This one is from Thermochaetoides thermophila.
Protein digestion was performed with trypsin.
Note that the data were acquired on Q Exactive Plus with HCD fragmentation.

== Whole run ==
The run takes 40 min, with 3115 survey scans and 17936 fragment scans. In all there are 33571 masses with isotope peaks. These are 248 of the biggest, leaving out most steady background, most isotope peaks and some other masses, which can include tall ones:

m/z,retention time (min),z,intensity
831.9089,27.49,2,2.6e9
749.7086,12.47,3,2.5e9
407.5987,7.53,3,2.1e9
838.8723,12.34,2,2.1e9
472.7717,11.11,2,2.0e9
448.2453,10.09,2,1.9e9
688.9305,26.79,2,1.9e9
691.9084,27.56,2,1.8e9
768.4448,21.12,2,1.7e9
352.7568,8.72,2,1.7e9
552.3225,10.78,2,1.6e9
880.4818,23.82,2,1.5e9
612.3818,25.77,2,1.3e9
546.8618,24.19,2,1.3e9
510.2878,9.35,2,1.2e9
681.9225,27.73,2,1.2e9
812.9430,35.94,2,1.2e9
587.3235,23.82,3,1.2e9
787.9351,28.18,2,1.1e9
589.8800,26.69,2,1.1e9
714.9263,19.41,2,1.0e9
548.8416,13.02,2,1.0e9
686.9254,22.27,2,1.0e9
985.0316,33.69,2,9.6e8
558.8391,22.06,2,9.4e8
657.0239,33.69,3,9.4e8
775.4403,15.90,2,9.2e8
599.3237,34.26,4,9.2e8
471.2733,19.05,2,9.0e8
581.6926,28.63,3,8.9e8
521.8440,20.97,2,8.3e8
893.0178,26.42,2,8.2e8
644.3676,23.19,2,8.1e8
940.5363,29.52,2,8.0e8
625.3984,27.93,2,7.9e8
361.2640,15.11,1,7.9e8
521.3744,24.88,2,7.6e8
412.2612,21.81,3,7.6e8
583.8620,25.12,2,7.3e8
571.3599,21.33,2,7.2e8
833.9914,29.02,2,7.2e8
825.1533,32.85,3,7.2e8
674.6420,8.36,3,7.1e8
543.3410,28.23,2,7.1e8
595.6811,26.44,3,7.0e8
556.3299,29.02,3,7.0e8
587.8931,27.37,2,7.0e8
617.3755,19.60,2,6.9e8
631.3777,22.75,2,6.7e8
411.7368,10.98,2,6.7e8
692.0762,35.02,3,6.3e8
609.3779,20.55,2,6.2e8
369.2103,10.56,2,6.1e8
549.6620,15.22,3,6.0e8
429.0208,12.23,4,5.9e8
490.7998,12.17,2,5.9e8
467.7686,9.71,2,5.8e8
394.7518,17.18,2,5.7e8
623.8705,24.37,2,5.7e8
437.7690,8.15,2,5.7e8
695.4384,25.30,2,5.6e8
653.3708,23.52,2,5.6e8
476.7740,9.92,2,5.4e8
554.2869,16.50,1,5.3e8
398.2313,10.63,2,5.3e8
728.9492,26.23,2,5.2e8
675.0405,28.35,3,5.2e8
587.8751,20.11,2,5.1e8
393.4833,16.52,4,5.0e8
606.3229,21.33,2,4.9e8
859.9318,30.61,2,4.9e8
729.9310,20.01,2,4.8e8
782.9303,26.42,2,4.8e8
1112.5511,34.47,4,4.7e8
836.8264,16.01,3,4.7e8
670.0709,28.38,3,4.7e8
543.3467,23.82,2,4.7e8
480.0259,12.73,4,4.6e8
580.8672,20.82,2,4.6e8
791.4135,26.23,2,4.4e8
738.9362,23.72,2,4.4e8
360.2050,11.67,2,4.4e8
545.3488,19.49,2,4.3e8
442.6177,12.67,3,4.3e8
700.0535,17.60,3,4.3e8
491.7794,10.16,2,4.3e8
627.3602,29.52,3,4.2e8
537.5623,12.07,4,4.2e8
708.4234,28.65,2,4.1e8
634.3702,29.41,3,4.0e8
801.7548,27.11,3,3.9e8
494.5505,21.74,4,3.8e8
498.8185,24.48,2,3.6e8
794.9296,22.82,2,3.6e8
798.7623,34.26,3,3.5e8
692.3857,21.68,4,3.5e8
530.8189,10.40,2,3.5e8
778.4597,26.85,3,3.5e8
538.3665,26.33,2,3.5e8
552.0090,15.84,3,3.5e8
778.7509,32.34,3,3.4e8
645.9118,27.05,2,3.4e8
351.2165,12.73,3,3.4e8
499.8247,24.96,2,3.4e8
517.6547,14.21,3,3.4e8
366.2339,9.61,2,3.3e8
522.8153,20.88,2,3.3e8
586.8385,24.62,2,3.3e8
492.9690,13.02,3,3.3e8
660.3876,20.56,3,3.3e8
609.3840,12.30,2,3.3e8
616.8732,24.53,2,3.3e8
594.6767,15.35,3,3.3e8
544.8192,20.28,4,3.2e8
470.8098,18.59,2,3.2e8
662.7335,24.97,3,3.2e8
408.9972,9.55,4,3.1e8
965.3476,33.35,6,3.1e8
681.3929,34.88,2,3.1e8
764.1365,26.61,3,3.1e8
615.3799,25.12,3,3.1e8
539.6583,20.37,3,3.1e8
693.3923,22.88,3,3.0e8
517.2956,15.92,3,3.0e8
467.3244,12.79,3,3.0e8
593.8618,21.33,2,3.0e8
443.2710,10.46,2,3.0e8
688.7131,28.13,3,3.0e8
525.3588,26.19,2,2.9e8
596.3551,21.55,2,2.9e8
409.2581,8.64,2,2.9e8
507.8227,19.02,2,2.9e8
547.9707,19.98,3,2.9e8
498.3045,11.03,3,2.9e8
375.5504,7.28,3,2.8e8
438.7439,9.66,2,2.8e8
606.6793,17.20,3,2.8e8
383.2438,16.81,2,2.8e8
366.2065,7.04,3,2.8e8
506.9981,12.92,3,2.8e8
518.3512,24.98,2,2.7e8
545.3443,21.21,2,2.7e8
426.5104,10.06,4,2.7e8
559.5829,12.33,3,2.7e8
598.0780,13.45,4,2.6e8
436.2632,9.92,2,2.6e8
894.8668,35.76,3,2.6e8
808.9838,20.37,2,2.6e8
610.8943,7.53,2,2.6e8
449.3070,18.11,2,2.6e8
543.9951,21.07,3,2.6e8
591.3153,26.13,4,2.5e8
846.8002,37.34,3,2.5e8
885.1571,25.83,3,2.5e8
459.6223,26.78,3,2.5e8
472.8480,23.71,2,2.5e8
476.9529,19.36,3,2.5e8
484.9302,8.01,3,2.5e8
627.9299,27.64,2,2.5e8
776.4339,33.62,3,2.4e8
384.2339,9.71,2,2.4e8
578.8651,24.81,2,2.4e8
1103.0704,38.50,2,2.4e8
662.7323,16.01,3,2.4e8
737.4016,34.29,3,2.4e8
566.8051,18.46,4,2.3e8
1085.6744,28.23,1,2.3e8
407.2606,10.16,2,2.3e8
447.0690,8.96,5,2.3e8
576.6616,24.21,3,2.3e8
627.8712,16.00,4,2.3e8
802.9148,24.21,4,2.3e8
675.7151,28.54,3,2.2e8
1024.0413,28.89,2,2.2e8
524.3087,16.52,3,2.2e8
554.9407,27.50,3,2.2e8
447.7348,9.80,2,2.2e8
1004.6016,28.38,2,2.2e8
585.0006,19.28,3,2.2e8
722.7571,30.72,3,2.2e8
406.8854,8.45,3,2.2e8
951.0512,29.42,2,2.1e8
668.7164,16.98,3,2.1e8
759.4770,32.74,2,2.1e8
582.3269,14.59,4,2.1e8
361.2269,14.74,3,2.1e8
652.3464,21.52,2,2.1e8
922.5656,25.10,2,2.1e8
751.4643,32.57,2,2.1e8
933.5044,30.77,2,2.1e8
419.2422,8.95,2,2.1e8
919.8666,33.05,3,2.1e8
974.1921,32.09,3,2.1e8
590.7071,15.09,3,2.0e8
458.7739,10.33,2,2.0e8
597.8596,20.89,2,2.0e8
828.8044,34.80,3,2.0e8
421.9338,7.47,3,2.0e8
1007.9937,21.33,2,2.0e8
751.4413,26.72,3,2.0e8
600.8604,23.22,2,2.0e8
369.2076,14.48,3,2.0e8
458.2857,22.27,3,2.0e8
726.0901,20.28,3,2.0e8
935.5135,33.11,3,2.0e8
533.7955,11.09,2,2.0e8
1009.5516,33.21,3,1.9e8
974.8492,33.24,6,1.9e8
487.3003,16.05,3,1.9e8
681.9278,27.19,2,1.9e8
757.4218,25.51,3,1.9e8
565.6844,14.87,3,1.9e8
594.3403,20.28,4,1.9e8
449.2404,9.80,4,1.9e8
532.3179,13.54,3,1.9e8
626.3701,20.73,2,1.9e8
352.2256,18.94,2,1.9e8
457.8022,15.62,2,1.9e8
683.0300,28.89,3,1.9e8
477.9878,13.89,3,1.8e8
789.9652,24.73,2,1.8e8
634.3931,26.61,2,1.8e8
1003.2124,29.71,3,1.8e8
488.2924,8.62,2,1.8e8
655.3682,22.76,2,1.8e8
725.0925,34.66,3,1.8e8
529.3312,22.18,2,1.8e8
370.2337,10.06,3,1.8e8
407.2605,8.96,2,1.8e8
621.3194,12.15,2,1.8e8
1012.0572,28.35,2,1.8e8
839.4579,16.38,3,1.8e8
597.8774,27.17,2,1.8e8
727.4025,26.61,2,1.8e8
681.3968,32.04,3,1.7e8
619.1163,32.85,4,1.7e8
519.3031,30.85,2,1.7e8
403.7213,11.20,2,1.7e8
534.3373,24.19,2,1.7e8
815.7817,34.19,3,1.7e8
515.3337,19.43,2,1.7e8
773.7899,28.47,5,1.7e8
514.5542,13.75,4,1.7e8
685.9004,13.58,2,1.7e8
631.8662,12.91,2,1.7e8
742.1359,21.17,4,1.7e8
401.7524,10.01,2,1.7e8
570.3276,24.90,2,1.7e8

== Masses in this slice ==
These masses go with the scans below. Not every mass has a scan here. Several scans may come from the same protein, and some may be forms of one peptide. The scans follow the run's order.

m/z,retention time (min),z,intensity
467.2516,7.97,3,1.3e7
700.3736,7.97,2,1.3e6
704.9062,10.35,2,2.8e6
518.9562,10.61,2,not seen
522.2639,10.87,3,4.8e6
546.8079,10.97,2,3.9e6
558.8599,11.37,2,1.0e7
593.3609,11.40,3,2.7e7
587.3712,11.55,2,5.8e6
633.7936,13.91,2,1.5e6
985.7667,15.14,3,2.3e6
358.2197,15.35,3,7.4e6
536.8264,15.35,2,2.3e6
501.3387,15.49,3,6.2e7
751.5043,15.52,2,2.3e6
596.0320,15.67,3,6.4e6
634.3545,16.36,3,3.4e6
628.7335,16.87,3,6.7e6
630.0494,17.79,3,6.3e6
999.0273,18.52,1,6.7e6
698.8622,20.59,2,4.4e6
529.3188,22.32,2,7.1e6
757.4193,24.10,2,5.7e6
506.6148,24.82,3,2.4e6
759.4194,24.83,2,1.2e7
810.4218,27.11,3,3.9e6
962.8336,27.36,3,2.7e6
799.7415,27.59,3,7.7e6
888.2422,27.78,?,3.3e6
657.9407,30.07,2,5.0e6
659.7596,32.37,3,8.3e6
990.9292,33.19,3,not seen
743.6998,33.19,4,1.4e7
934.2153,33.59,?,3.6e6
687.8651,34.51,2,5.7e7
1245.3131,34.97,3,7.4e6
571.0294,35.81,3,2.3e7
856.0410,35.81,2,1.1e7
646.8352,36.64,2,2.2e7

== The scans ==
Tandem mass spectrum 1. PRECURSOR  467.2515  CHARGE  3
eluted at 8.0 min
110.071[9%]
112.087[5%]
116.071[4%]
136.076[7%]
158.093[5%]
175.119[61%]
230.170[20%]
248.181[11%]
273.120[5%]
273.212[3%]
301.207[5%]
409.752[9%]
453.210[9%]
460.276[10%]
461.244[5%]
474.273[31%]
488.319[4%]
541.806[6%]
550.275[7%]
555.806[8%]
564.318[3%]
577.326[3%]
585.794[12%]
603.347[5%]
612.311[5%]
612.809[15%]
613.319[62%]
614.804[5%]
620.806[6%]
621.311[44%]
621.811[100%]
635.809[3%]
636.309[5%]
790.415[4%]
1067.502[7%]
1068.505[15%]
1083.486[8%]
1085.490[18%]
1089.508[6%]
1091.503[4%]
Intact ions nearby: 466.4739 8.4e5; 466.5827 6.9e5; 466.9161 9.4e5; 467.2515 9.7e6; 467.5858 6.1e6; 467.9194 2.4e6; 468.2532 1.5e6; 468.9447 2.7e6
Potential peptides:
1. (tmt)-AC(cam)K(tmt)EYDR: 0.99
Peak annotations: 112.087 [imm R-NH3] | 136.076 [imm Y] | 158.093 [y1-NH3] | 175.119 [y1] | 230.170 [whole tag] | 273.120 [y2-NH3] | 273.212 [a1] | 301.207 [b1] | 409.752 [b3 2+] | 453.210 [y3] | 474.273 [b4 2+] | 550.275 [y6 2+] | 555.806 [b5 2+] | 613.319 [b6 2+]

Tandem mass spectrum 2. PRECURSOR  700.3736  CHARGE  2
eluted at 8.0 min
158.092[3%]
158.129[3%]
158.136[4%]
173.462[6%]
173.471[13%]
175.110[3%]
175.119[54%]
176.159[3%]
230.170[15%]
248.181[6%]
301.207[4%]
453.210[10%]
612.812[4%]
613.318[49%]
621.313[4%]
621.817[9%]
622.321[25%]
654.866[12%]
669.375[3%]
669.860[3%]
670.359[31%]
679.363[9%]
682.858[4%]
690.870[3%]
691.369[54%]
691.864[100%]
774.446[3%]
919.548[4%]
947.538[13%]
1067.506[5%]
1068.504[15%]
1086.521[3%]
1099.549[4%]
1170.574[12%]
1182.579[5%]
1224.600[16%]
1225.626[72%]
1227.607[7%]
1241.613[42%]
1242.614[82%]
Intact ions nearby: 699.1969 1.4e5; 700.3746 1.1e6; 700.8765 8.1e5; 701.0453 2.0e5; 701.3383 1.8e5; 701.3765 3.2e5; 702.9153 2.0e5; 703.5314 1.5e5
The same neutral mass as scan 1, at another charge and at about the same time. Shared peaks include that scan's b1, b6 2+, y1 and y3.
Potential peptides:
1. (tmt)-AC(cam)K(tmt)EYDR: 0.75
Peak annotations: 158.092 [y1-NH3] | 175.119 [y1] | 230.170 [whole tag] | 301.207 [b1] | 453.210 [y3] | 613.318 [b6 2+] | 691.369 [precursor-H2O 2+] | 691.864 [precursor-NH3 2+] | 919.548 [a4] | 947.538 [b4] | 1099.549 [y6] | 1225.626 [b6]

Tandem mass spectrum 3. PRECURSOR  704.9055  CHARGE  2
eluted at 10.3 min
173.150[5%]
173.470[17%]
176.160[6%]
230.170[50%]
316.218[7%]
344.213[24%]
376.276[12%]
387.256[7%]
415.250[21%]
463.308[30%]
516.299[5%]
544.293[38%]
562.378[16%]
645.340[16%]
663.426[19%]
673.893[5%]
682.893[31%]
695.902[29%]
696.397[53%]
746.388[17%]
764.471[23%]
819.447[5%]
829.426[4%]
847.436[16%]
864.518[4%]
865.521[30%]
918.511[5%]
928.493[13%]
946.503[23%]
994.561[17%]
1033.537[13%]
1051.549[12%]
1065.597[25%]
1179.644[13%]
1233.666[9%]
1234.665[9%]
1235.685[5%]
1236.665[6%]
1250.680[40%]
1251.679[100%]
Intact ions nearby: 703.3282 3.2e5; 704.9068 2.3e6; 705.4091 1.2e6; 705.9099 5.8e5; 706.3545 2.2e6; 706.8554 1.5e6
Potential peptides:
1. (tmt)-NAETTTVSK(tmt): 0.99
Peak annotations: 230.170 [whole tag] | 316.218 [a1] | 344.213 [b1] | 376.276 [y1] | 387.256 [a2] | 415.250 [b2] | 463.308 [y2] | 516.299 [a3] | 544.293 [b3] | 562.378 [y3] | 645.340 [b4] | 663.426 [y4] | 695.902 [precursor-H2O 2+] | 696.397 [precursor-NH3 2+] | 746.388 [b5] | 764.471 [y5] | 829.426 [b6-H2O] | 847.436 [b6] | 865.521 [y6] | 918.511 [a7] | 928.493 [b7-H2O] | 946.503 [b7] | 994.561 [y7] | 1033.537 [b8] | 1065.597 [y8]

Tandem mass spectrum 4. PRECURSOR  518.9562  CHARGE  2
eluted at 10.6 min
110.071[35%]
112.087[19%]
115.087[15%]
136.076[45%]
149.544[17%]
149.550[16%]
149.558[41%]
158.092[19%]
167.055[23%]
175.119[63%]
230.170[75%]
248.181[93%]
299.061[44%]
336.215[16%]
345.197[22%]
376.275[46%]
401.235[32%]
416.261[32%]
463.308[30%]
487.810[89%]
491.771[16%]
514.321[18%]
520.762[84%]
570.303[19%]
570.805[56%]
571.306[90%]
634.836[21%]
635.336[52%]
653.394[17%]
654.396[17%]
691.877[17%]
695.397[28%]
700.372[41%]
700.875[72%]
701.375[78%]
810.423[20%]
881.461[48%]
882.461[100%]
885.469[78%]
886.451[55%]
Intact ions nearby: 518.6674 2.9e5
Potential peptides: unidentified

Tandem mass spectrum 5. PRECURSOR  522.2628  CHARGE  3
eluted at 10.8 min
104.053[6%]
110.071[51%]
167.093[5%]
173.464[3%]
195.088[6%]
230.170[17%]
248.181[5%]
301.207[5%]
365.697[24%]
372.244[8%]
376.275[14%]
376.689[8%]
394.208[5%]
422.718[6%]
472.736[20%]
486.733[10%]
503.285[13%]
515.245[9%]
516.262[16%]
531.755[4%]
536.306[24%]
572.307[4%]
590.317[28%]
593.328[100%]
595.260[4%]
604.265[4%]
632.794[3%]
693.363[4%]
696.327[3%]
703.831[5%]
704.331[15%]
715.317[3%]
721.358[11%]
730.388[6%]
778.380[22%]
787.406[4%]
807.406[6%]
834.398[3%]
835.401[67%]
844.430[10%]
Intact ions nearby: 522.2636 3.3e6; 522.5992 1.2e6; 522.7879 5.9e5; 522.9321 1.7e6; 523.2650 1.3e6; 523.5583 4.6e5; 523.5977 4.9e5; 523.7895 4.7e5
Potential peptides:
1. (tmt)-AAMSMGGHGC(cam)K(tmt): 0.99
Peak annotations: 104.053 [imm M] | 110.071 [imm H] | 167.093 [int. GH-CO] | 195.088 [int. GH] | 230.170 [whole tag] | 301.207 [b1] | 365.697 [y4 2+] | 372.244 [b2] | 376.275 [y1] | 394.208 [y5 2+] | 422.718 [y6 2+] | 486.733 [b8 2+] | 503.285 [b3] | 515.245 [b9 2+] | 516.262 [precursor-H2O 3+] | 531.755 [y8 2+] | 536.306 [y2] | 572.307 [b4-H2O] | 590.317 [b4] | 593.328 [y3] | 595.260 [b10 2+] | 632.794 [y10 2+] | 693.363 [a5] | 721.358 [b5] | 730.388 [y4] | 778.380 [b6] | 787.406 [y5] | 807.406 [a7] | 835.401 [b7] | 844.430 [y6]

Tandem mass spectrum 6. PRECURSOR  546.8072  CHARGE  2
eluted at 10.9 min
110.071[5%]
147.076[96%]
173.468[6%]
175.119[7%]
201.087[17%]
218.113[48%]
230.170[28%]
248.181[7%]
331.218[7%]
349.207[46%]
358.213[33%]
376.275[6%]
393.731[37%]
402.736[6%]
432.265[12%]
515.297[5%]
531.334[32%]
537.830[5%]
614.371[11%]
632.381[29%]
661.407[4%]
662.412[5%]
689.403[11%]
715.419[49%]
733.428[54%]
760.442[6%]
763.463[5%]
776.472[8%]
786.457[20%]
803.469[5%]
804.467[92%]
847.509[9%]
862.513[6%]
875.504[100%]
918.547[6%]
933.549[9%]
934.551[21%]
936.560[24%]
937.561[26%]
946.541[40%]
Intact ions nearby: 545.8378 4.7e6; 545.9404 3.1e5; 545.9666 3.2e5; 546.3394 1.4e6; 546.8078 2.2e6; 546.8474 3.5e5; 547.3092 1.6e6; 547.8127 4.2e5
Potential peptides:
1. (tmt)-TTVTTAAAQ: 0.99
Peak annotations: 147.076 [y1] | 201.087 [y2-NH3] | 218.113 [y2] | 230.170 [whole tag] | 331.218 [b1] | 432.265 [b2] | 531.334 [b3] | 614.371 [b4-H2O] | 632.381 [b4] | 715.419 [b5-H2O] | 733.428 [b5] | 776.472 [a6] | 786.457 [b6-H2O] | 804.467 [b6] | 847.509 [a7] | 875.504 [b7] | 918.547 [a8] | 946.541 [b8]

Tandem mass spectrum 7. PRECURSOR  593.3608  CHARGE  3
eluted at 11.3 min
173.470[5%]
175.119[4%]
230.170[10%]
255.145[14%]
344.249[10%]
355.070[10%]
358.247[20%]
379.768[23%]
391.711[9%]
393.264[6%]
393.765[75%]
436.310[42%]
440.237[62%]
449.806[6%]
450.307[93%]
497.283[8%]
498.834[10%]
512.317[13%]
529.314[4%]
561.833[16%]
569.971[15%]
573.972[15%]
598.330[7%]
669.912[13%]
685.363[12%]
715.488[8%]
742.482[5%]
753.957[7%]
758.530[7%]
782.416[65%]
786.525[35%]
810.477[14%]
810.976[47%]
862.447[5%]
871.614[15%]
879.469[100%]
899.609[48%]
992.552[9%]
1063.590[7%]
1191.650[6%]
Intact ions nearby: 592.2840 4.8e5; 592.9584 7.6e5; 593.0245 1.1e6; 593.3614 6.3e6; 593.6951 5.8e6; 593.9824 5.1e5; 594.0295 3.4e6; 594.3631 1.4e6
Potential peptides:
1. (tmt)-K(tmt)GAALPPSTGPAPR: 0.99
Peak annotations: 175.119 [y1] | 230.170 [whole tag] | 255.145 [y2-NH3] | 358.247 [b3 2+] | 391.711 [y8 2+] | 393.765 [b4 2+] | 440.237 [y9 2+] | 450.307 [b5 2+] | 497.283 [y5] | 498.834 [b6 2+] | 598.330 [y6] | 669.912 [b10 2+] | 685.363 [y7] | 715.488 [b3] | 753.957 [b12 2+] | 758.530 [a4] | 782.416 [y8] | 786.525 [b4] | 862.447 [y9-NH3] | 871.614 [a5] | 879.469 [y9] | 899.609 [b5] | 992.552 [y10] | 1063.590 [y11] | 1191.650 [y13]

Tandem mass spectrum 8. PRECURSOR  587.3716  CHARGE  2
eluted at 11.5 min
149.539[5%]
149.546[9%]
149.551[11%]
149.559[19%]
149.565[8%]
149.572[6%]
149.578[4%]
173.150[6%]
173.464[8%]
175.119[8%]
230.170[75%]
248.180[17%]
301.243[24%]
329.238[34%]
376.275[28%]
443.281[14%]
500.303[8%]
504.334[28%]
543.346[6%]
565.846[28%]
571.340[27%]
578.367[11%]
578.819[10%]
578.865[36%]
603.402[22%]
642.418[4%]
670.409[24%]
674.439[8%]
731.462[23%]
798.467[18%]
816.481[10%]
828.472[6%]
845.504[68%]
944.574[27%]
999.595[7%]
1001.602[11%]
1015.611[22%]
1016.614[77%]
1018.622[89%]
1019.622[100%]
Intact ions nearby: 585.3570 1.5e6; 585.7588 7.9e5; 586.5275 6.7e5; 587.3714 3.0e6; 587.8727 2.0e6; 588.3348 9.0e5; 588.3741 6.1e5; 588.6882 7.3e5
Potential peptides:
1. (tmt)-VNGAVQK(tmt): 0.99
Peak annotations: 230.170 [whole tag] | 301.243 [a1] | 329.238 [b1] | 376.275 [y1] | 443.281 [b2] | 500.303 [b3] | 504.334 [y2] | 543.346 [a4] | 571.340 [b4] | 578.367 [precursor-H2O 2+] | 603.402 [y3] | 642.418 [a5] | 670.409 [b5] | 674.439 [y4] | 731.462 [y5] | 798.467 [b6] | 828.472 [y6-NH3] | 845.504 [y6]

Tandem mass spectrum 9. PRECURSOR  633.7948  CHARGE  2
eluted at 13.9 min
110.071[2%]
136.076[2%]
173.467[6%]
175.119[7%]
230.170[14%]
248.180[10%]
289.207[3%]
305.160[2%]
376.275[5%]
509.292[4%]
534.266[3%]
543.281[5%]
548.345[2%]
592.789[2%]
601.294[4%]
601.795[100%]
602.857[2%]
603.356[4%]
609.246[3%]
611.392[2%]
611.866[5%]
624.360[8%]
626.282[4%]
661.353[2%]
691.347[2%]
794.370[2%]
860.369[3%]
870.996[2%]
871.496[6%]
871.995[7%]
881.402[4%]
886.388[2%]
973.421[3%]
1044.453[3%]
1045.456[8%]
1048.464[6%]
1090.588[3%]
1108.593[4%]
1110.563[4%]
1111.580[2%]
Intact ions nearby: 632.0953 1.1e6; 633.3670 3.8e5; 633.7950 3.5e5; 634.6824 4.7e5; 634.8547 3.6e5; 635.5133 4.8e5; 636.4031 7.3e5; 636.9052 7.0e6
Potential peptides:
1. (tmt)-SM(ox)YC(cam)ASFR: 0.60
Peak annotations: 136.076 [imm Y] | 175.119 [y1] | 230.170 [whole tag] | 289.207 [a1] | 305.160 [y2-NH3] | 601.795 [precursor-CH4SO 2+] | 794.370 [b5-CH4SO] | 881.402 [b6-CH4SO] | 886.388 [y7-CH4SO]

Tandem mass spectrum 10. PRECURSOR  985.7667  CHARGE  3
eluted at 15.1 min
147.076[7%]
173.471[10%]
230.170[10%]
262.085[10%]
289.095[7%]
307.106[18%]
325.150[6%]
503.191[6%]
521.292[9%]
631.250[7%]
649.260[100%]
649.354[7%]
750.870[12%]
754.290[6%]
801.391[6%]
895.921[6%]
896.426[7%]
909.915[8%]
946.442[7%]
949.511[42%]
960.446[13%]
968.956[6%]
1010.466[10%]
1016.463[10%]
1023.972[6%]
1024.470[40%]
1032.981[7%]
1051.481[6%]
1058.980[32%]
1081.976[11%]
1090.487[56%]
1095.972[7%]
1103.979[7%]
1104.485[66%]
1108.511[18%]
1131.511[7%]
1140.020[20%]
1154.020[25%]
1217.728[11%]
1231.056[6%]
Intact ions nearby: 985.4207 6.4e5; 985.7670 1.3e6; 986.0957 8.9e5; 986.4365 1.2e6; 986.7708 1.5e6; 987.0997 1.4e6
Potential peptides: none found

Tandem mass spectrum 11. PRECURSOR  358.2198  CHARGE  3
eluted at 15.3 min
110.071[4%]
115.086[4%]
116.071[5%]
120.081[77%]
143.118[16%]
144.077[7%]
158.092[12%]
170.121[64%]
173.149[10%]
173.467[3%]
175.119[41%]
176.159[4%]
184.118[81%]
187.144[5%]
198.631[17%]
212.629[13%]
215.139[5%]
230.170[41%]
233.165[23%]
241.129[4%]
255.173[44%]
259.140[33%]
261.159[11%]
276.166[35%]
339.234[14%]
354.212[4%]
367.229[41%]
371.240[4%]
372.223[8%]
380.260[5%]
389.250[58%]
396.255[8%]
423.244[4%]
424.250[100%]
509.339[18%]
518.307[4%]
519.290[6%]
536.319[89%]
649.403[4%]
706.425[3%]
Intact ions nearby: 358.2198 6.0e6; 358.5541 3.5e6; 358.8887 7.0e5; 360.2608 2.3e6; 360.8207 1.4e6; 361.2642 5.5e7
Potential peptides:
1. (tmt)-HGIFLTR: 0.99
Peak annotations: 110.071 [imm H] | 120.081 [imm F] | 158.092 [y1-NH3] | 175.119 [y1] | 184.118 [b1 2+] | 187.144 [int. LT-CO] | 212.629 [b2 2+] | 215.139 [int. LT] | 230.170 [whole tag] | 233.165 [int. IF-CO] | 259.140 [y2-NH3] | 261.159 [int. IF] | 276.166 [y2] | 339.234 [a1] | 367.229 [b1] | 371.240 [y3-H2O] | 372.223 [y3-NH3] | 389.250 [y3] | 396.255 [a2] | 424.250 [b2] | 509.339 [a3] | 518.307 [y4-H2O] | 519.290 [y4-NH3] | 536.319 [y4] | 649.403 [y5] | 706.425 [y6]

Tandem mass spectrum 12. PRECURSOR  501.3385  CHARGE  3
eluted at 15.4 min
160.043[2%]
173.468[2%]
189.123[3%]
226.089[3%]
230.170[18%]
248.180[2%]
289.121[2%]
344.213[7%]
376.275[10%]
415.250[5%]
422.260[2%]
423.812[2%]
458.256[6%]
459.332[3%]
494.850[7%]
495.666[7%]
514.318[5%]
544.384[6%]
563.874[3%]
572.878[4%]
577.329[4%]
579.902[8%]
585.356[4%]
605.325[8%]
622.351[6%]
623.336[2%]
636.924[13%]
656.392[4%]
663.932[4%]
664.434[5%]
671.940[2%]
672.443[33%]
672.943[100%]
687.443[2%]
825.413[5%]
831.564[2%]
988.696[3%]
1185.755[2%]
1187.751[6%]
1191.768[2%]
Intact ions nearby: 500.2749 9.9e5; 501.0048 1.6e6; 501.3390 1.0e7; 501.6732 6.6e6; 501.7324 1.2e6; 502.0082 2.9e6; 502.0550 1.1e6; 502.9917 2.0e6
Potential peptides:
1. (tmt)-NAVAALK(tmt)K(tmt): 0.99
Peak annotations: 230.170 [whole tag] | 344.213 [b1] | 376.275 [y1] | 415.250 [b2] | 423.812 [y3 2+] | 459.332 [y4 2+] | 494.850 [y5 2+] | 495.666 [precursor-NH3 3+] | 514.318 [b3] | 544.384 [y6 2+] | 563.874 [b7 2+] | 579.902 [y7 2+] | 585.356 [b4] | 656.392 [b5] | 988.696 [y5]

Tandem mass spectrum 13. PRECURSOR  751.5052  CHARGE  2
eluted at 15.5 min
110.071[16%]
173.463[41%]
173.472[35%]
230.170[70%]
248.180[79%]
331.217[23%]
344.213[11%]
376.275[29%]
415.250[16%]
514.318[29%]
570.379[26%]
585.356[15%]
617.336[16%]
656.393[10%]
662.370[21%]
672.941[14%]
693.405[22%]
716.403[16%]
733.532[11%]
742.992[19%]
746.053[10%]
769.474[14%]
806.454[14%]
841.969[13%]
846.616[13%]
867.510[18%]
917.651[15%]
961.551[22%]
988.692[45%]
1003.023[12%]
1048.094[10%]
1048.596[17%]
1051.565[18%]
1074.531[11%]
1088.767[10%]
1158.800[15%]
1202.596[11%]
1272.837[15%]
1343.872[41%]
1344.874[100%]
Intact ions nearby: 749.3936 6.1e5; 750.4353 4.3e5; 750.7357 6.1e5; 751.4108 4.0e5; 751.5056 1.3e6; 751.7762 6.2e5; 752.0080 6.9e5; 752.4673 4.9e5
The same neutral mass as scan 12, in a different charge state and at about the same time. Recurring here: scan 12's b1, b2, b3, b4, b5, y1 and y5.
Potential peptides:
1. (tmt)-NAVAALK(tmt)K(tmt): 0.99
Peak annotations: 230.170 [whole tag] | 344.213 [b1] | 376.275 [y1] | 415.250 [b2] | 514.318 [b3] | 585.356 [b4] | 656.393 [b5] | 733.532 [y2] | 742.992 [precursor-NH3 2+] | 769.474 [b6] | 846.616 [y3] | 917.651 [y4] | 988.692 [y5] | 1158.800 [y7]

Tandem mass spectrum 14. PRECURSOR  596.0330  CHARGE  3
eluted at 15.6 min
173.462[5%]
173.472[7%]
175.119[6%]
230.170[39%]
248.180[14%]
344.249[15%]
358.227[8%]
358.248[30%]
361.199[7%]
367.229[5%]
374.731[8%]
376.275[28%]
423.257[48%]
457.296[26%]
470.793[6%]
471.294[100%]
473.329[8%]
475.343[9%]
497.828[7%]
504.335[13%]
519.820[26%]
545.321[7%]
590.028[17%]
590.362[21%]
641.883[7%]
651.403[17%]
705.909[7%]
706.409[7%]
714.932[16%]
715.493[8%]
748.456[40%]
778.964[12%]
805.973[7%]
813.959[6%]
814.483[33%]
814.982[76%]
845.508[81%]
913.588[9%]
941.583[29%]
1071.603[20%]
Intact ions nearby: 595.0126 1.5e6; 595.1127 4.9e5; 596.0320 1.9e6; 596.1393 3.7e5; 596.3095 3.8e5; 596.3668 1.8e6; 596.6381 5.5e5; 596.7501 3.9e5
Potential peptides:
1. (tmt)-QK(tmt)PEPPFQK(tmt): 0.99
Peak annotations: 230.170 [whole tag] | 358.227 [b1] | 358.248 [b2 2+] | 374.731 [y4 2+] | 376.275 [y1] | 423.257 [y5 2+] | 471.294 [b4 2+] | 504.335 [y2] | 519.820 [b5 2+] | 590.028 [precursor-H2O 3+] | 590.362 [precursor-NH3 3+] | 641.883 [b7 2+] | 651.403 [y3] | 705.909 [b8 2+] | 706.409 [b8 2+ 13C] | 714.932 [y8 2+] | 715.493 [b2] | 748.456 [y4] | 845.508 [y5] | 913.588 [a4] | 941.583 [b4] | 1071.603 [y7]

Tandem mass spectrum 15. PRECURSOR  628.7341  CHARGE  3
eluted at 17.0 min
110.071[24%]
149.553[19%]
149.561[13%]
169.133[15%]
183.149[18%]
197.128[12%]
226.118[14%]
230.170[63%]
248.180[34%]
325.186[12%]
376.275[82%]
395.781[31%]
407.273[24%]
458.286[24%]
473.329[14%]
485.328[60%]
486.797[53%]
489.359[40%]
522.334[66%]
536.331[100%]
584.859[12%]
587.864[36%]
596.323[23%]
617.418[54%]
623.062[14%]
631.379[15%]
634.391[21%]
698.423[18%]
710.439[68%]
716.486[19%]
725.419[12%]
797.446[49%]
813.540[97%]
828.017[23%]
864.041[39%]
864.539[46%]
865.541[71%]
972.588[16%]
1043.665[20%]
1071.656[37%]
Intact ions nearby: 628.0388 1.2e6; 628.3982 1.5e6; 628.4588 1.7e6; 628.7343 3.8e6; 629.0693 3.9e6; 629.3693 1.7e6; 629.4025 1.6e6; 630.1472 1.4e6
Potential peptides:
1. (tmt)-AK(tmt)AE(cam)GVPVQLK(tmt): 0.70
Peak annotations: 169.133 [int. VP-CO] | 197.128 [int. VP] | 230.170 [whole tag] | 325.186 [int. PVQ] | 376.275 [y1] | 407.273 [y5 2+] | 458.286 [b4 2+] | 486.797 [b5 2+] | 489.359 [y2] | 536.331 [b6 2+] | 584.859 [b7 2+] | 617.418 [y3] | 623.062 [precursor-NH3 3+] | 634.391 [b8 2+] | 698.423 [b9 2+] | 716.486 [y4] | 813.540 [y5] | 972.588 [b5] | 1043.665 [a6] | 1071.656 [b6]

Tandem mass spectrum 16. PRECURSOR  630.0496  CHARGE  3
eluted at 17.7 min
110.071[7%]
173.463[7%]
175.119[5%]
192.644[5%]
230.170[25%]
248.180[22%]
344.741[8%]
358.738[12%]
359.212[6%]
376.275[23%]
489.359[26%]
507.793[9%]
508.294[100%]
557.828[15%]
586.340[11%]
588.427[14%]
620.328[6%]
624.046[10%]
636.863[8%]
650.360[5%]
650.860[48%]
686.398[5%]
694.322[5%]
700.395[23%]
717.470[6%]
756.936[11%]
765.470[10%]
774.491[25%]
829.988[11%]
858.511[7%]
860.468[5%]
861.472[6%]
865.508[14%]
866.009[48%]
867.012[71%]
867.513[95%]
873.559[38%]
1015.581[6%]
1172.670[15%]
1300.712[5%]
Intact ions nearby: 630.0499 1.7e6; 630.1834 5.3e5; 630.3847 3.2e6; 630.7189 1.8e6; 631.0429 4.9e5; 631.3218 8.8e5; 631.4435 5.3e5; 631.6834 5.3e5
Potential peptides:
1. (tmt)-EK(tmt)PSDVGEVLK(tmt): 0.99
Peak annotations: 230.170 [whole tag] | 358.738 [b2 2+] | 359.212 [b1] | 376.275 [y1] | 489.359 [y2] | 508.294 [b5 2+] | 557.828 [b6 2+] | 586.340 [b7 2+] | 588.427 [y3] | 624.046 [precursor-H2O 3+] | 650.860 [b8 2+] | 700.395 [b9 2+] | 717.470 [y4] | 756.936 [b10 2+] | 765.470 [y10 2+] | 774.491 [y5] | 873.559 [y6] | 1015.581 [b5] | 1172.670 [y9] | 1300.712 [b8]

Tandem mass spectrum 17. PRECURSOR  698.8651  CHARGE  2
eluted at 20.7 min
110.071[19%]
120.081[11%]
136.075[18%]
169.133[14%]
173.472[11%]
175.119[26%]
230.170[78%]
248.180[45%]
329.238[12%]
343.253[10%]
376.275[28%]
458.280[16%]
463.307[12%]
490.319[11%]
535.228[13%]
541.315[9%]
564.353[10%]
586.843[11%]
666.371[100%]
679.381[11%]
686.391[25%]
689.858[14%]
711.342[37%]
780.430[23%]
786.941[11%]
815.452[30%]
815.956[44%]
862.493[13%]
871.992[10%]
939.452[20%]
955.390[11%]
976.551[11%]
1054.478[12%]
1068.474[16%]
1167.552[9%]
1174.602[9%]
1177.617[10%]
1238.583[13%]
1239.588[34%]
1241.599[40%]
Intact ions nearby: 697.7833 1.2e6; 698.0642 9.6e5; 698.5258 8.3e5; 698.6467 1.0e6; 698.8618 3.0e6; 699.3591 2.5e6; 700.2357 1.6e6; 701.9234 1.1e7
Potential peptides:
1. (tmt)-LDLDAAGSYSR: 0.90
Peak annotations: 136.075 [imm Y] | 175.119 [y1] | 230.170 [whole tag] | 343.253 [b1] | 458.280 [b2] | 686.391 [b4] | 689.858 [precursor-H2O 2+] | 711.342 [y7] | 939.452 [y9] | 1054.478 [y10]

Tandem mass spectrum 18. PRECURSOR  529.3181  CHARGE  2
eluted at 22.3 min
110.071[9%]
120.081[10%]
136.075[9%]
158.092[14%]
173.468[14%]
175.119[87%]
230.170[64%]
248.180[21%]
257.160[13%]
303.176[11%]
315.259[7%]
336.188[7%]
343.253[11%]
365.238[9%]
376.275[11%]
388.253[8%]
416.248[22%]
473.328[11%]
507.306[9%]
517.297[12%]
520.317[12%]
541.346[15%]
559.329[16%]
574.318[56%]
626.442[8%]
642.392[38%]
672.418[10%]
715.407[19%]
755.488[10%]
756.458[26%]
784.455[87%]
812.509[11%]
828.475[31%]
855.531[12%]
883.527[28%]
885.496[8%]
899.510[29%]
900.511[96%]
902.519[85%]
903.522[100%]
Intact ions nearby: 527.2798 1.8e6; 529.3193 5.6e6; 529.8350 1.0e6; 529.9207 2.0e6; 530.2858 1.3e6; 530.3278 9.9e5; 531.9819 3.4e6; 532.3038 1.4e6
Potential peptides:
1. (tmt)-WTGPLVR: 0.99
Peak annotations: 158.092 [y1-NH3] | 175.119 [y1] | 230.170 [whole tag] | 257.160 [y2-NH3] | 388.253 [a1] | 416.248 [b1] | 517.297 [b2] | 520.317 [precursor-H2O 2+] | 541.346 [y5] | 574.318 [b3] | 642.392 [y6] | 756.458 [a5] | 784.455 [b5] | 855.531 [a6] | 883.527 [b6]
Looks chimeric with: (tmt)-ILGLEGAR (2+), giving 303.176 [y3] | 626.442 [b4] | 715.407 [y7] | 755.488 [b5] | 812.509 [b6]

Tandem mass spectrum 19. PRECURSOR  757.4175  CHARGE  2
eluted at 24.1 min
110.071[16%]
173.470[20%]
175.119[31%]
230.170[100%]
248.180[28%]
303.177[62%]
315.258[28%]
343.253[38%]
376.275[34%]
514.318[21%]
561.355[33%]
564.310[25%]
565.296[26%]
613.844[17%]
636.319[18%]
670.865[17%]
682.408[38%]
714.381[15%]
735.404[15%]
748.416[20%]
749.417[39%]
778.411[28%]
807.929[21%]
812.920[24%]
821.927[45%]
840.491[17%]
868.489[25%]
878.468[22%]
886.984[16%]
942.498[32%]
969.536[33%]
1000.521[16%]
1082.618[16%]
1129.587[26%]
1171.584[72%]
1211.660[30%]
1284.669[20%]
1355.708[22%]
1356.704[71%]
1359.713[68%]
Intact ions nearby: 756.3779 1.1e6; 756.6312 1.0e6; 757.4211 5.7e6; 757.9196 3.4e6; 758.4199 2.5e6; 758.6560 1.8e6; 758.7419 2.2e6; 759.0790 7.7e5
Potential peptides:
1. (tmt)-LGGGPAWTLEQR: 0.99
Peak annotations: 175.119 [y1] | 230.170 [whole tag] | 303.177 [y2] | 315.258 [a1] | 343.253 [b1] | 514.318 [b4] | 682.408 [b6] | 748.416 [precursor-H2O 2+] | 840.491 [a7] | 868.489 [b7] | 969.536 [b8] | 1000.521 [y8] | 1082.618 [b9] | 1171.584 [y11] | 1211.660 [b10]

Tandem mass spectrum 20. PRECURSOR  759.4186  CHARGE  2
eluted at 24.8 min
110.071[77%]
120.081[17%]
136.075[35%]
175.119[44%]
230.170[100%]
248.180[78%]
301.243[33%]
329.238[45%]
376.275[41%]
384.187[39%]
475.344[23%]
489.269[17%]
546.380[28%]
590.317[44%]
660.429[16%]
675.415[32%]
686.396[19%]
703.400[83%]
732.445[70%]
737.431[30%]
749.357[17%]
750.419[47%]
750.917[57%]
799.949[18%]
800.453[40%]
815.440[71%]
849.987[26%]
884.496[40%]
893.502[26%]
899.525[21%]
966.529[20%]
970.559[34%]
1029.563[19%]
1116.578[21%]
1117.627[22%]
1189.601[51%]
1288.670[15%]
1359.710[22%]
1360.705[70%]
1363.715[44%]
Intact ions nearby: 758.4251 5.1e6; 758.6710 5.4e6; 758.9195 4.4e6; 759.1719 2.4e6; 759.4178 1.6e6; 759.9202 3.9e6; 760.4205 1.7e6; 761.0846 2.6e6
Potential peptides:
1. (tmt)-VC(cam)TIPVAFPER: 0.99
Peak annotations: 120.081 [imm F] | 175.119 [y1] | 230.170 [whole tag] | 301.243 [a1] | 329.238 [b1] | 384.187 [y3-NH3] | 489.269 [b2] | 590.317 [b3] | 703.400 [b4] | 750.419 [precursor-H2O 2+] | 750.917 [precursor-H2O 2+ 13C] | 800.453 [b5] | 815.440 [y7] | 899.525 [b6] | 970.559 [b7] | 1029.563 [y9] | 1117.627 [b8] | 1189.601 [y10]

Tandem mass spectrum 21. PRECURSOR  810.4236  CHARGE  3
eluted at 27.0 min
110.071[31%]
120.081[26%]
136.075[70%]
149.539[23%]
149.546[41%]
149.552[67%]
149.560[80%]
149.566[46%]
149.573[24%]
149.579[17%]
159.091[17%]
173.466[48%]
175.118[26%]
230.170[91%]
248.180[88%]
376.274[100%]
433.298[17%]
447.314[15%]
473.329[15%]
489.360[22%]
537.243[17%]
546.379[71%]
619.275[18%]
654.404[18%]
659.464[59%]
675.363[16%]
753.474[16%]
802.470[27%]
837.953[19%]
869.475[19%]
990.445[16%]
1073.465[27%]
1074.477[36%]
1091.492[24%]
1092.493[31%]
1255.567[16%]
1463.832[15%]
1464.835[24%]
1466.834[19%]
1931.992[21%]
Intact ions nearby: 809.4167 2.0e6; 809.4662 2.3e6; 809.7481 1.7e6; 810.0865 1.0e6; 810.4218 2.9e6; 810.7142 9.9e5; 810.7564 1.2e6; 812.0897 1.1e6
Potential peptides:
1. (tmt)-C(cam)GIEDDATYAGTSTVLGIK(tmt): 0.90
Peak annotations: 136.075 [imm Y] | 230.170 [whole tag] | 376.274 [y1] | 489.360 [y2] | 546.379 [y3] | 659.464 [y4] | 990.445 [b7] | 1073.465 [b8-H2O] | 1074.477 [b8-H2O 13C] | 1091.492 [b8] | 1092.493 [b8 13C]

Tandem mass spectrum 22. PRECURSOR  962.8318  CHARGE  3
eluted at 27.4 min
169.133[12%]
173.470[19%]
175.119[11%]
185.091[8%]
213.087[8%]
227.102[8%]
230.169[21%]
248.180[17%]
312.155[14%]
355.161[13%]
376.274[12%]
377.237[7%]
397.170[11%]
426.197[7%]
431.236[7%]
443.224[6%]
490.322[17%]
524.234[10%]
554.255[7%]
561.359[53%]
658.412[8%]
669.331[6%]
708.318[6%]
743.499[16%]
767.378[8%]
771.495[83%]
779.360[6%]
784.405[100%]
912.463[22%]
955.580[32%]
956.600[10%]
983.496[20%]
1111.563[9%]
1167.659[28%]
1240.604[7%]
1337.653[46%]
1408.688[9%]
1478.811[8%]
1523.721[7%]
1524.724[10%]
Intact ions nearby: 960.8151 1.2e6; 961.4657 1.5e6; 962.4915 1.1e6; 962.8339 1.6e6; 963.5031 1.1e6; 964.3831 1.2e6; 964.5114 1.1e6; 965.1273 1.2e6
Potential peptides:
1. (tmt)-FLAPLPSPDPVDAPEQAQPQQQQR: 0.99
Peak annotations: 175.119 [y1] | 185.091 [int. PS] | 213.087 [int. PD] | 227.102 [int. PE] | 230.169 [whole tag] | 312.155 [int. DPV] | 355.161 [int. PEQ] | 377.237 [b1] | 397.170 [int. PSPD] | 426.197 [int. APEQ] | 431.236 [y3] | 490.322 [b2] | 524.234 [int. PDPVD] | 554.255 [int. PEQAQ] | 561.359 [b3] | 658.412 [b4] | 669.331 [y11 2+] | 743.499 [a5] | 767.378 [y6-NH3] | 771.495 [b5] | 784.405 [y6] | 912.463 [y7] | 955.580 [b7] | 983.496 [y8] | 1111.563 [y9] | 1167.659 [b9] | 1240.604 [y10] | 1337.653 [y11] | 1408.688 [y12] | 1478.811 [b12] | 1523.721 [y13] | 1524.724 [y13 13C]

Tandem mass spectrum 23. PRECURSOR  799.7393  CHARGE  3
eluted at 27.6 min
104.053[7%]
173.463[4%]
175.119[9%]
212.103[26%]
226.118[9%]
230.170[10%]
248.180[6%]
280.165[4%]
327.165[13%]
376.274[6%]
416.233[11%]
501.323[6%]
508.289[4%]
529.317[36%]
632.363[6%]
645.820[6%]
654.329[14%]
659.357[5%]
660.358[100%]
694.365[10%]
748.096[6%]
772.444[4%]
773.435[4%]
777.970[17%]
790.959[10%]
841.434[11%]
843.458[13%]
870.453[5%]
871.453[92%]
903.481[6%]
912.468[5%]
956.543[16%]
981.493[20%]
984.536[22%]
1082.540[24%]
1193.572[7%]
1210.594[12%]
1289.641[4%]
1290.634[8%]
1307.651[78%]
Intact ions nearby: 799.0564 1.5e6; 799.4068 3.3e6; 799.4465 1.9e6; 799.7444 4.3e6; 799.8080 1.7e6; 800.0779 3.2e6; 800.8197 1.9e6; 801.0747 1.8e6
Potential peptides:
1. (tmt)-SSPLASMITMSGSSGGPDQK(tmt) isolated at M+1: 0.50
Peak annotations: 104.053 [imm M] | 230.170 [whole tag] | 376.274 [y1] | 772.444 [b6] | 773.435 [y5] | 903.481 [b7]

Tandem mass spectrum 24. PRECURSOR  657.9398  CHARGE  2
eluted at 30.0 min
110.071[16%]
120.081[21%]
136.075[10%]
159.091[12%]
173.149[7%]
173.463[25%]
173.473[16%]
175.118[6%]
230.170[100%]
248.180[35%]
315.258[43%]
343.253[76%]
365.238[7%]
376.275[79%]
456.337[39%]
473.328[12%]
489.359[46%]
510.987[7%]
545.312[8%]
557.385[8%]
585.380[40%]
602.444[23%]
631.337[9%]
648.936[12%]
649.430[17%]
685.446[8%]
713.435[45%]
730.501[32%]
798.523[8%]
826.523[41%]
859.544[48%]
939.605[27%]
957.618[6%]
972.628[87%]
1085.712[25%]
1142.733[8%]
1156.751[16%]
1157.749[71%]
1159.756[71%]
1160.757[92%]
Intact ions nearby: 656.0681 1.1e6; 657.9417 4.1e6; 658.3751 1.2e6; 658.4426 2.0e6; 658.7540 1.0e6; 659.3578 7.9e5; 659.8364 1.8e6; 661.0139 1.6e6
Potential peptides:
1. (tmt)-IIEQILK(tmt): 0.99
Peak annotations: 230.170 [whole tag] | 315.258 [a1] | 343.253 [b1] | 376.275 [y1] | 456.337 [b2] | 489.359 [y2] | 557.385 [a3] | 585.380 [b3] | 602.444 [y3] | 648.936 [precursor-H2O 2+] | 649.430 [precursor-NH3 2+] | 685.446 [a4] | 713.435 [b4] | 730.501 [y4] | 798.523 [a5] | 826.523 [b5] | 859.544 [y5] | 939.605 [b6] | 972.628 [y6]

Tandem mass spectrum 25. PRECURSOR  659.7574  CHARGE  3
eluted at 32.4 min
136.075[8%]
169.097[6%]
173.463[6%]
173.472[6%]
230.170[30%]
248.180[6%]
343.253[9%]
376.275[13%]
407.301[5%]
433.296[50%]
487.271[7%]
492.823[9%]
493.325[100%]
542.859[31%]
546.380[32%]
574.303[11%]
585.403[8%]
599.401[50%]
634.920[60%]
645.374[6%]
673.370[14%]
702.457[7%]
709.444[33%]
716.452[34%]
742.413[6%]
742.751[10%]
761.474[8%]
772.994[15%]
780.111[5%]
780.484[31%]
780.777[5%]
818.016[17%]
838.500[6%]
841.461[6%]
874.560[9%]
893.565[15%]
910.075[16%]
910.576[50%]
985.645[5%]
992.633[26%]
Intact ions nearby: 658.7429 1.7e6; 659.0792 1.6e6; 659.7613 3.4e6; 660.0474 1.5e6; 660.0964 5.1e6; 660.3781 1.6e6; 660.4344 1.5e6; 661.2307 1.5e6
Potential peptides:
1. (tmt)-ILK(tmt)GDVLAYLGK(tmt): 0.90
Peak annotations: 136.075 [imm Y] | 230.170 [whole tag] | 343.253 [b1] | 376.275 [y1] | 407.301 [b3 2+] | 433.296 [y2] | 493.325 [b5 2+] | 542.859 [b6 2+] | 546.380 [y3] | 599.401 [b7 2+] | 634.920 [b8 2+] | 709.444 [y4] | 716.452 [b9 2+] | 761.474 [y10 2+] | 772.994 [b10 2+] | 780.484 [y5] | 818.016 [y11 2+] | 893.565 [y6] | 985.645 [b5] | 992.633 [y7]

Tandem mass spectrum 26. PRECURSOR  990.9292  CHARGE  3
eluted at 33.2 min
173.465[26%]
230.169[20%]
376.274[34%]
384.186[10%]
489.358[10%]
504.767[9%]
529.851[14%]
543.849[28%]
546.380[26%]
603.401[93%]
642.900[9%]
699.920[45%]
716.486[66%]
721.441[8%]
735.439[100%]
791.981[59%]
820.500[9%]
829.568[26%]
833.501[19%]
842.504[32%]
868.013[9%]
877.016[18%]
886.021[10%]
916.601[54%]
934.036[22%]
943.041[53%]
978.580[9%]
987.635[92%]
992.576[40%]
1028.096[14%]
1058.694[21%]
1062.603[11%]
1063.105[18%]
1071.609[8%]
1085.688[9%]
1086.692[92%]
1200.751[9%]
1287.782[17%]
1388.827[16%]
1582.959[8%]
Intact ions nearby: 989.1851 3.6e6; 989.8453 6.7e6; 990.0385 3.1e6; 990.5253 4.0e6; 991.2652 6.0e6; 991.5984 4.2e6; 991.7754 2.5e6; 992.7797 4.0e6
Potential peptides:
1. (tmt)-LK(tmt)ETGVPTNALTSNVASLLGGIK(tmt): 0.99
Peak annotations: 230.169 [whole tag] | 376.274 [y1] | 384.186 [int. PTNA] | 489.358 [y2] | 543.849 [b6 2+] | 546.380 [y3] | 603.401 [y4] | 642.900 [b8 2+] | 699.920 [b9 2+] | 716.486 [y5] | 735.439 [b10 2+] | 791.981 [b11 2+] | 833.501 [b12-H2O 2+] | 842.504 [b12 2+] | 877.016 [b13-H2O 2+] | 886.021 [b13 2+] | 916.601 [y7] | 934.036 [b14-H2O 2+] | 943.041 [b14 2+] | 992.576 [b15 2+] | 1028.096 [b16 2+] | 1058.694 [a6] | 1062.603 [b17-H2O 2+] | 1063.105 [b17-NH3 2+] | 1071.609 [b17 2+] | 1086.692 [b6] | 1200.751 [y10] | 1287.782 [y11] | 1388.827 [y12] | 1582.959 [b11]

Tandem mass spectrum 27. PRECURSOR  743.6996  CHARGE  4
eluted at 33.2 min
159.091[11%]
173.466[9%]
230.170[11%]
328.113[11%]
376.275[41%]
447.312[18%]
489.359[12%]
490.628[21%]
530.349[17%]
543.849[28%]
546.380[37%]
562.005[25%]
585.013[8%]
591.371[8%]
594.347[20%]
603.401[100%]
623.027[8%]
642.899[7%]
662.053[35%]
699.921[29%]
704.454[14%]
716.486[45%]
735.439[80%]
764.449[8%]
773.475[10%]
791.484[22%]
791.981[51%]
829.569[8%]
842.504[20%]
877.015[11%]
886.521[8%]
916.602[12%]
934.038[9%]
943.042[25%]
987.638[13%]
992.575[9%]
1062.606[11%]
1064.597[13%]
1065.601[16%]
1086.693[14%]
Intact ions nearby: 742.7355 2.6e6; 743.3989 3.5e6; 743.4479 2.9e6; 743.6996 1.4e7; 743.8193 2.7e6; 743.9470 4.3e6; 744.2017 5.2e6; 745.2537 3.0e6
Potential peptides:
1. (tmt)-LK(tmt)ETGVPTNALTSNVASLLGGIK(tmt) isolated at M+1: 0.95
Peak annotations: 230.170 [whole tag] | 376.275 [y1] | 489.359 [y2] | 543.849 [b6 2+] | 546.380 [y3] | 603.401 [y4] | 642.899 [b8 2+] | 699.921 [b9 2+] | 716.486 [y5] | 735.439 [b10 2+] | 791.981 [b11 2+] | 842.504 [b12 2+] | 877.015 [b13-H2O 2+] | 916.602 [y7] | 934.038 [b14-H2O 2+] | 943.042 [b14 2+] | 992.575 [b15 2+] | 1062.606 [b17-H2O 2+] | 1086.693 [b6]

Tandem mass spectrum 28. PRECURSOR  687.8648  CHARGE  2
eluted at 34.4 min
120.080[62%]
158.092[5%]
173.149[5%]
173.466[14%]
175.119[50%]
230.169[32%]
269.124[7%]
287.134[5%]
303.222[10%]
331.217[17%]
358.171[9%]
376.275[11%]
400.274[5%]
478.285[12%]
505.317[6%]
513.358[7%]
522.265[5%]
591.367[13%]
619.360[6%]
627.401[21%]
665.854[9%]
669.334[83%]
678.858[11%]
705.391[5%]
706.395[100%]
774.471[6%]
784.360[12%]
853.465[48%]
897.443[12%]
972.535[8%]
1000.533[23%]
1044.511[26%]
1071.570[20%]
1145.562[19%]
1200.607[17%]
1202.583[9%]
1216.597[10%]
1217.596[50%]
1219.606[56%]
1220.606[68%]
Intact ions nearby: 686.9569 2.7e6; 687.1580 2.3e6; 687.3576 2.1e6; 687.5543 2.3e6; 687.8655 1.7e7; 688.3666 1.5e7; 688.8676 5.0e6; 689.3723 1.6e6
Potential peptides:
1. (tmt)-TFLDFFAER: 0.99
Peak annotations: 120.080 [imm F] | 158.092 [y1-NH3] | 175.119 [y1] | 230.169 [whole tag] | 287.134 [y2-NH3] | 303.222 [a1] | 331.217 [b1] | 358.171 [y3-NH3] | 478.285 [b2] | 522.265 [y4] | 591.367 [b3] | 669.334 [y5] | 678.858 [precursor-H2O 2+] | 706.395 [b4] | 784.360 [y6] | 853.465 [b5] | 897.443 [y7] | 972.535 [a6] | 1000.533 [b6] | 1044.511 [y8] | 1071.570 [b7] | 1200.607 [b8]

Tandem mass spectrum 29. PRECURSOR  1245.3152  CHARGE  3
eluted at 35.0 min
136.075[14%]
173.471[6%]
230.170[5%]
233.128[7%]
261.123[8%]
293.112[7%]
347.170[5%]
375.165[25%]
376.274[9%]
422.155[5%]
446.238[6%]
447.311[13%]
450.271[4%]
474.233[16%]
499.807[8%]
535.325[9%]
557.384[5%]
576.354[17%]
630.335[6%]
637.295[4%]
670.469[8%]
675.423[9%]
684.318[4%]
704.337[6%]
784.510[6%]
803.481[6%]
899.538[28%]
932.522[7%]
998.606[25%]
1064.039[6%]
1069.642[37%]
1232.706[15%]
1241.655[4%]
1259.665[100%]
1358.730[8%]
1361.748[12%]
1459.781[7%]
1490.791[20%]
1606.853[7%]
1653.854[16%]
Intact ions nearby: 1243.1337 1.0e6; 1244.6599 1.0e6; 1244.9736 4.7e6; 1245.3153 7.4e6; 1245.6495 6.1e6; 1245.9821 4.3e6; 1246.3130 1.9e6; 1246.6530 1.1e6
Potential peptides: no confident match

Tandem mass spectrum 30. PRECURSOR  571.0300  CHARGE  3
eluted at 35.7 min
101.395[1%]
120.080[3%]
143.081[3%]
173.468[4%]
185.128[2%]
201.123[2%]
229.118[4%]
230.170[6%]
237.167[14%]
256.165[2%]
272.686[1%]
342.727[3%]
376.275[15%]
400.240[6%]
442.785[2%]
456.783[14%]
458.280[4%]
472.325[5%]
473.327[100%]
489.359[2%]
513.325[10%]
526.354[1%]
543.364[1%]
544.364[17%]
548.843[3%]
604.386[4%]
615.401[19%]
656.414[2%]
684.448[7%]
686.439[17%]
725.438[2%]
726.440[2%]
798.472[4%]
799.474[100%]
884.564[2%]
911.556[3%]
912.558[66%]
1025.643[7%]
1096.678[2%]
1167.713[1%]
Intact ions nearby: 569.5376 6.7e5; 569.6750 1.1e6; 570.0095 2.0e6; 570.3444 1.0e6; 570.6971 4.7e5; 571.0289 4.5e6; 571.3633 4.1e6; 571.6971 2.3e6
Potential peptides:
1. (tmt)-IDIIDILAAAPK(tmt): 0.99
Peak annotations: 143.081 [int. AA] | 185.128 [int. LA] | 201.123 [int. DI-CO] | 229.118 [int. DI] | 230.170 [whole tag] | 237.167 [y2 2+] | 256.165 [int. LAA] | 272.686 [y3 2+] | 376.275 [y1] | 458.280 [b2] | 473.327 [y2] | 526.354 [y3-H2O] | 543.364 [a3] | 544.364 [y3] | 615.401 [y4] | 684.448 [b4] | 686.439 [y5] | 799.474 [b5] | 884.564 [a6] | 912.558 [b6] | 1025.643 [b7] | 1096.678 [b8] | 1167.713 [b9]

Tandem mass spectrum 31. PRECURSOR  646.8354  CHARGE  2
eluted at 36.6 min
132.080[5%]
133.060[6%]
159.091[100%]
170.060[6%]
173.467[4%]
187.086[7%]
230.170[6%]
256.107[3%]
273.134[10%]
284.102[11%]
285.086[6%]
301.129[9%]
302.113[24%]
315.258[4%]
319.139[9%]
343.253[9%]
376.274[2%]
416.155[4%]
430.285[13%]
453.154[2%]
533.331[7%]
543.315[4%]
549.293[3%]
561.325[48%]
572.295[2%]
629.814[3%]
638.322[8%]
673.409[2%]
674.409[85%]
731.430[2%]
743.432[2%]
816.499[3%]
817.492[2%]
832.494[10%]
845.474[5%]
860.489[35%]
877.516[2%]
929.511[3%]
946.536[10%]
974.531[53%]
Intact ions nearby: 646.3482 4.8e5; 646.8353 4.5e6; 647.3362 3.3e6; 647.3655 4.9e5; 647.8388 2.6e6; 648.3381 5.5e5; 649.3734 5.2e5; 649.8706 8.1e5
Potential peptides:
1. (tmt)-ISMLWNWN: 0.99
Peak annotations: 133.060 [y1] | 159.091 [imm W] | 230.170 [whole tag] | 301.129 [y2-H2O] | 302.113 [y2-NH3] | 315.258 [a1] | 319.139 [y2] | 343.253 [b1] | 416.155 [y3-NH3] | 430.285 [b2] | 533.331 [a3] | 543.315 [b3-H2O] | 561.325 [b3] | 638.322 [precursor-NH3 2+] | 674.409 [b4] | 832.494 [a5] | 860.489 [b5] | 946.536 [a6] | 974.531 [b6]

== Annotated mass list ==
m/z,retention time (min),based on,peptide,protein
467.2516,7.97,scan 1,(tmt)-AC(cam)K(tmt)EYDR,Copper transport protein (G0SFS9)
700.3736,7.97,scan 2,(tmt)-AC(cam)K(tmt)EYDR (uncertain),"Copper transport protein (G0SFS9), if the peptide is right"
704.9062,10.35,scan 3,(tmt)-NAETTTVSK(tmt),CRAL-TRIO domain-containing protein (G0S7Y8)
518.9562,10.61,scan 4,unknown,-
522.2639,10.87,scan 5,(tmt)-AAMSMGGHGC(cam)K(tmt),Copper transport protein (G0SFS9)
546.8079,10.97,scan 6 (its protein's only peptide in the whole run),(tmt)-TTVTTAAAQ,Small conjugating protein ligase-like protein (G0SCM5) (rests on one peptide)
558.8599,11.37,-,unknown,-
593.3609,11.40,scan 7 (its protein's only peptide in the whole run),(tmt)-K(tmt)GAALPPSTGPAPR,Putative microtubule binding protein (G0S410) (rests on one peptide)
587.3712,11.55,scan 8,(tmt)-VNGAVQK(tmt),60S ribosomal protein l21-like protein (G0S0Z3)
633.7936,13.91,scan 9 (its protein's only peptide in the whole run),(tmt)-SM(ox)YC(cam)ASFR (uncertain),"TRM5, if the peptide is right (rests on one peptide)"
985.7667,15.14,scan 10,unknown,-
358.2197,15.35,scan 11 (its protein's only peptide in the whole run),(tmt)-HGIFLTR,Acid phosphatase-like protein (G0RZ77) (rests on one peptide)
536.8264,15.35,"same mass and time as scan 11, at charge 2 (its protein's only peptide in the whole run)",(tmt)-HGIFLTR,Acid phosphatase-like protein (G0RZ77) (rests on one peptide)
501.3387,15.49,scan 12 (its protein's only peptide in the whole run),(tmt)-NAVAALK(tmt)K(tmt),ATP phosphoribosyltransferase (G0S4W7) (rests on one peptide)
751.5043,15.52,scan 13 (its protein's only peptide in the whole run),(tmt)-NAVAALK(tmt)K(tmt),ATP phosphoribosyltransferase (G0S4W7) (rests on one peptide)
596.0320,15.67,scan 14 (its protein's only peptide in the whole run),(tmt)-QK(tmt)PEPPFQK(tmt),Chromatin modification-related protein EAF3 (G0S243) (rests on one peptide)
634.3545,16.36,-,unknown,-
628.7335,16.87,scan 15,(tmt)-AK(tmt)AE(cam)GVPVQLK(tmt) (uncertain),"60S ribosomal protein l21-like protein (G0S0Z3), if the peptide is right"
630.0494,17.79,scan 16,(tmt)-EK(tmt)PSDVGEVLK(tmt),Uncharacterized protein (G0SHW6)
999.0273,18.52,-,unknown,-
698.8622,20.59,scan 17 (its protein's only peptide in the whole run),(tmt)-LDLDAAGSYSR,Nitrilase-like protein (G0S207) (rests on one peptide)
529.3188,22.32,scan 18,(tmt)-WTGPLVR,ALA1
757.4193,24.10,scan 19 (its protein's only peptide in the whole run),(tmt)-LGGGPAWTLEQR,non-specific serine/threonine protein kinase (G0SDB6) (rests on one peptide)
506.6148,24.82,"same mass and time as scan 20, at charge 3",(tmt)-VC(cam)TIPVAFPER,CRAL-TRIO domain-containing protein (G0S7Y8)
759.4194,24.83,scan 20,(tmt)-VC(cam)TIPVAFPER,CRAL-TRIO domain-containing protein (G0S7Y8)
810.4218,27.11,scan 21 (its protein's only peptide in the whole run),(tmt)-C(cam)GIEDDATYAGTSTVLGIK(tmt),Putative N-terminal asparagine protein (G0SGJ7) (rests on one peptide)
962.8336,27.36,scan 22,(tmt)-FLAPLPSPDPVDAPEQAQPQQQQR,Uncharacterized protein (G0SHW6)
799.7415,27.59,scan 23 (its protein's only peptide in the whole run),(tmt)-SSPLASMITMSGSSGGPDQK(tmt) isolated at M+1 (only a guess),"Small conjugating protein ligase-like protein (G0SCM5), if the peptide is right (rests on one peptide)"
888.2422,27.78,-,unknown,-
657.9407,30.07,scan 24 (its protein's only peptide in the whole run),(tmt)-IIEQILK(tmt),Uncharacterized protein (G0SDM6) (rests on one peptide)
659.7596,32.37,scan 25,(tmt)-ILK(tmt)GDVLAYLGK(tmt),CTHT_0025050
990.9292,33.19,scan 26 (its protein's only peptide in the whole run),(tmt)-LK(tmt)ETGVPTNALTSNVASLLGGIK(tmt),Uncharacterized protein (G0SE67) (rests on one peptide)
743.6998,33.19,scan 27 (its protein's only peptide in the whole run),(tmt)-LK(tmt)ETGVPTNALTSNVASLLGGIK(tmt) isolated at M+1,Uncharacterized protein (G0SE67) (rests on one peptide)
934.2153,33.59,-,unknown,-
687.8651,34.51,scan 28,(tmt)-TFLDFFAER,ALA1
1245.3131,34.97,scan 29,unknown,-
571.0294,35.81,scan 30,(tmt)-IDIIDILAAAPK(tmt),CTHT_0025050
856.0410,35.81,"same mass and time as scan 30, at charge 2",(tmt)-IDIIDILAAAPK(tmt),CTHT_0025050
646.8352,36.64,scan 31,(tmt)-ISMLWNWN,Copper transport protein (G0SFS9)

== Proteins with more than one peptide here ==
- Scans 1, 5 and 31: 3 peptides of Copper transport protein (CTHT_0071990, G0SFS9, Chaetomium thermophilum). These scans cover residues 17-35 and 74-80 of its 193 residues. Scan 2 may belong here too.
- Scans 3 and 20: 2 peptides of CRAL-TRIO domain-containing protein (CTHT_0037480, G0S7Y8, Chaetomium thermophilum). These scans cover residues 143-151 and 352-362 of its 429 residues.
- Scans 16 and 22: 2 peptides of Uncharacterized protein (CTHT_0073620, G0SHW6, Chaetomium thermophilum). These scans cover residues 68-91 and 566-576 of its 596 residues.
- Scans 18 and 28: 2 peptides of Alanine--tRNA ligase (ALA1, G0SF58, Chaetomium thermophilum). These scans cover residues 152-158 and 160-168 of its 1105 residues.
- Scans 25 and 30: 2 peptides of Pyruvate dehydrogenase complex protein X component, mitochondrial (CTHT_0025050, G0S5Q0, Chaetomium thermophilum). These scans cover residues 206-217 and 376-387 of its 442 residues.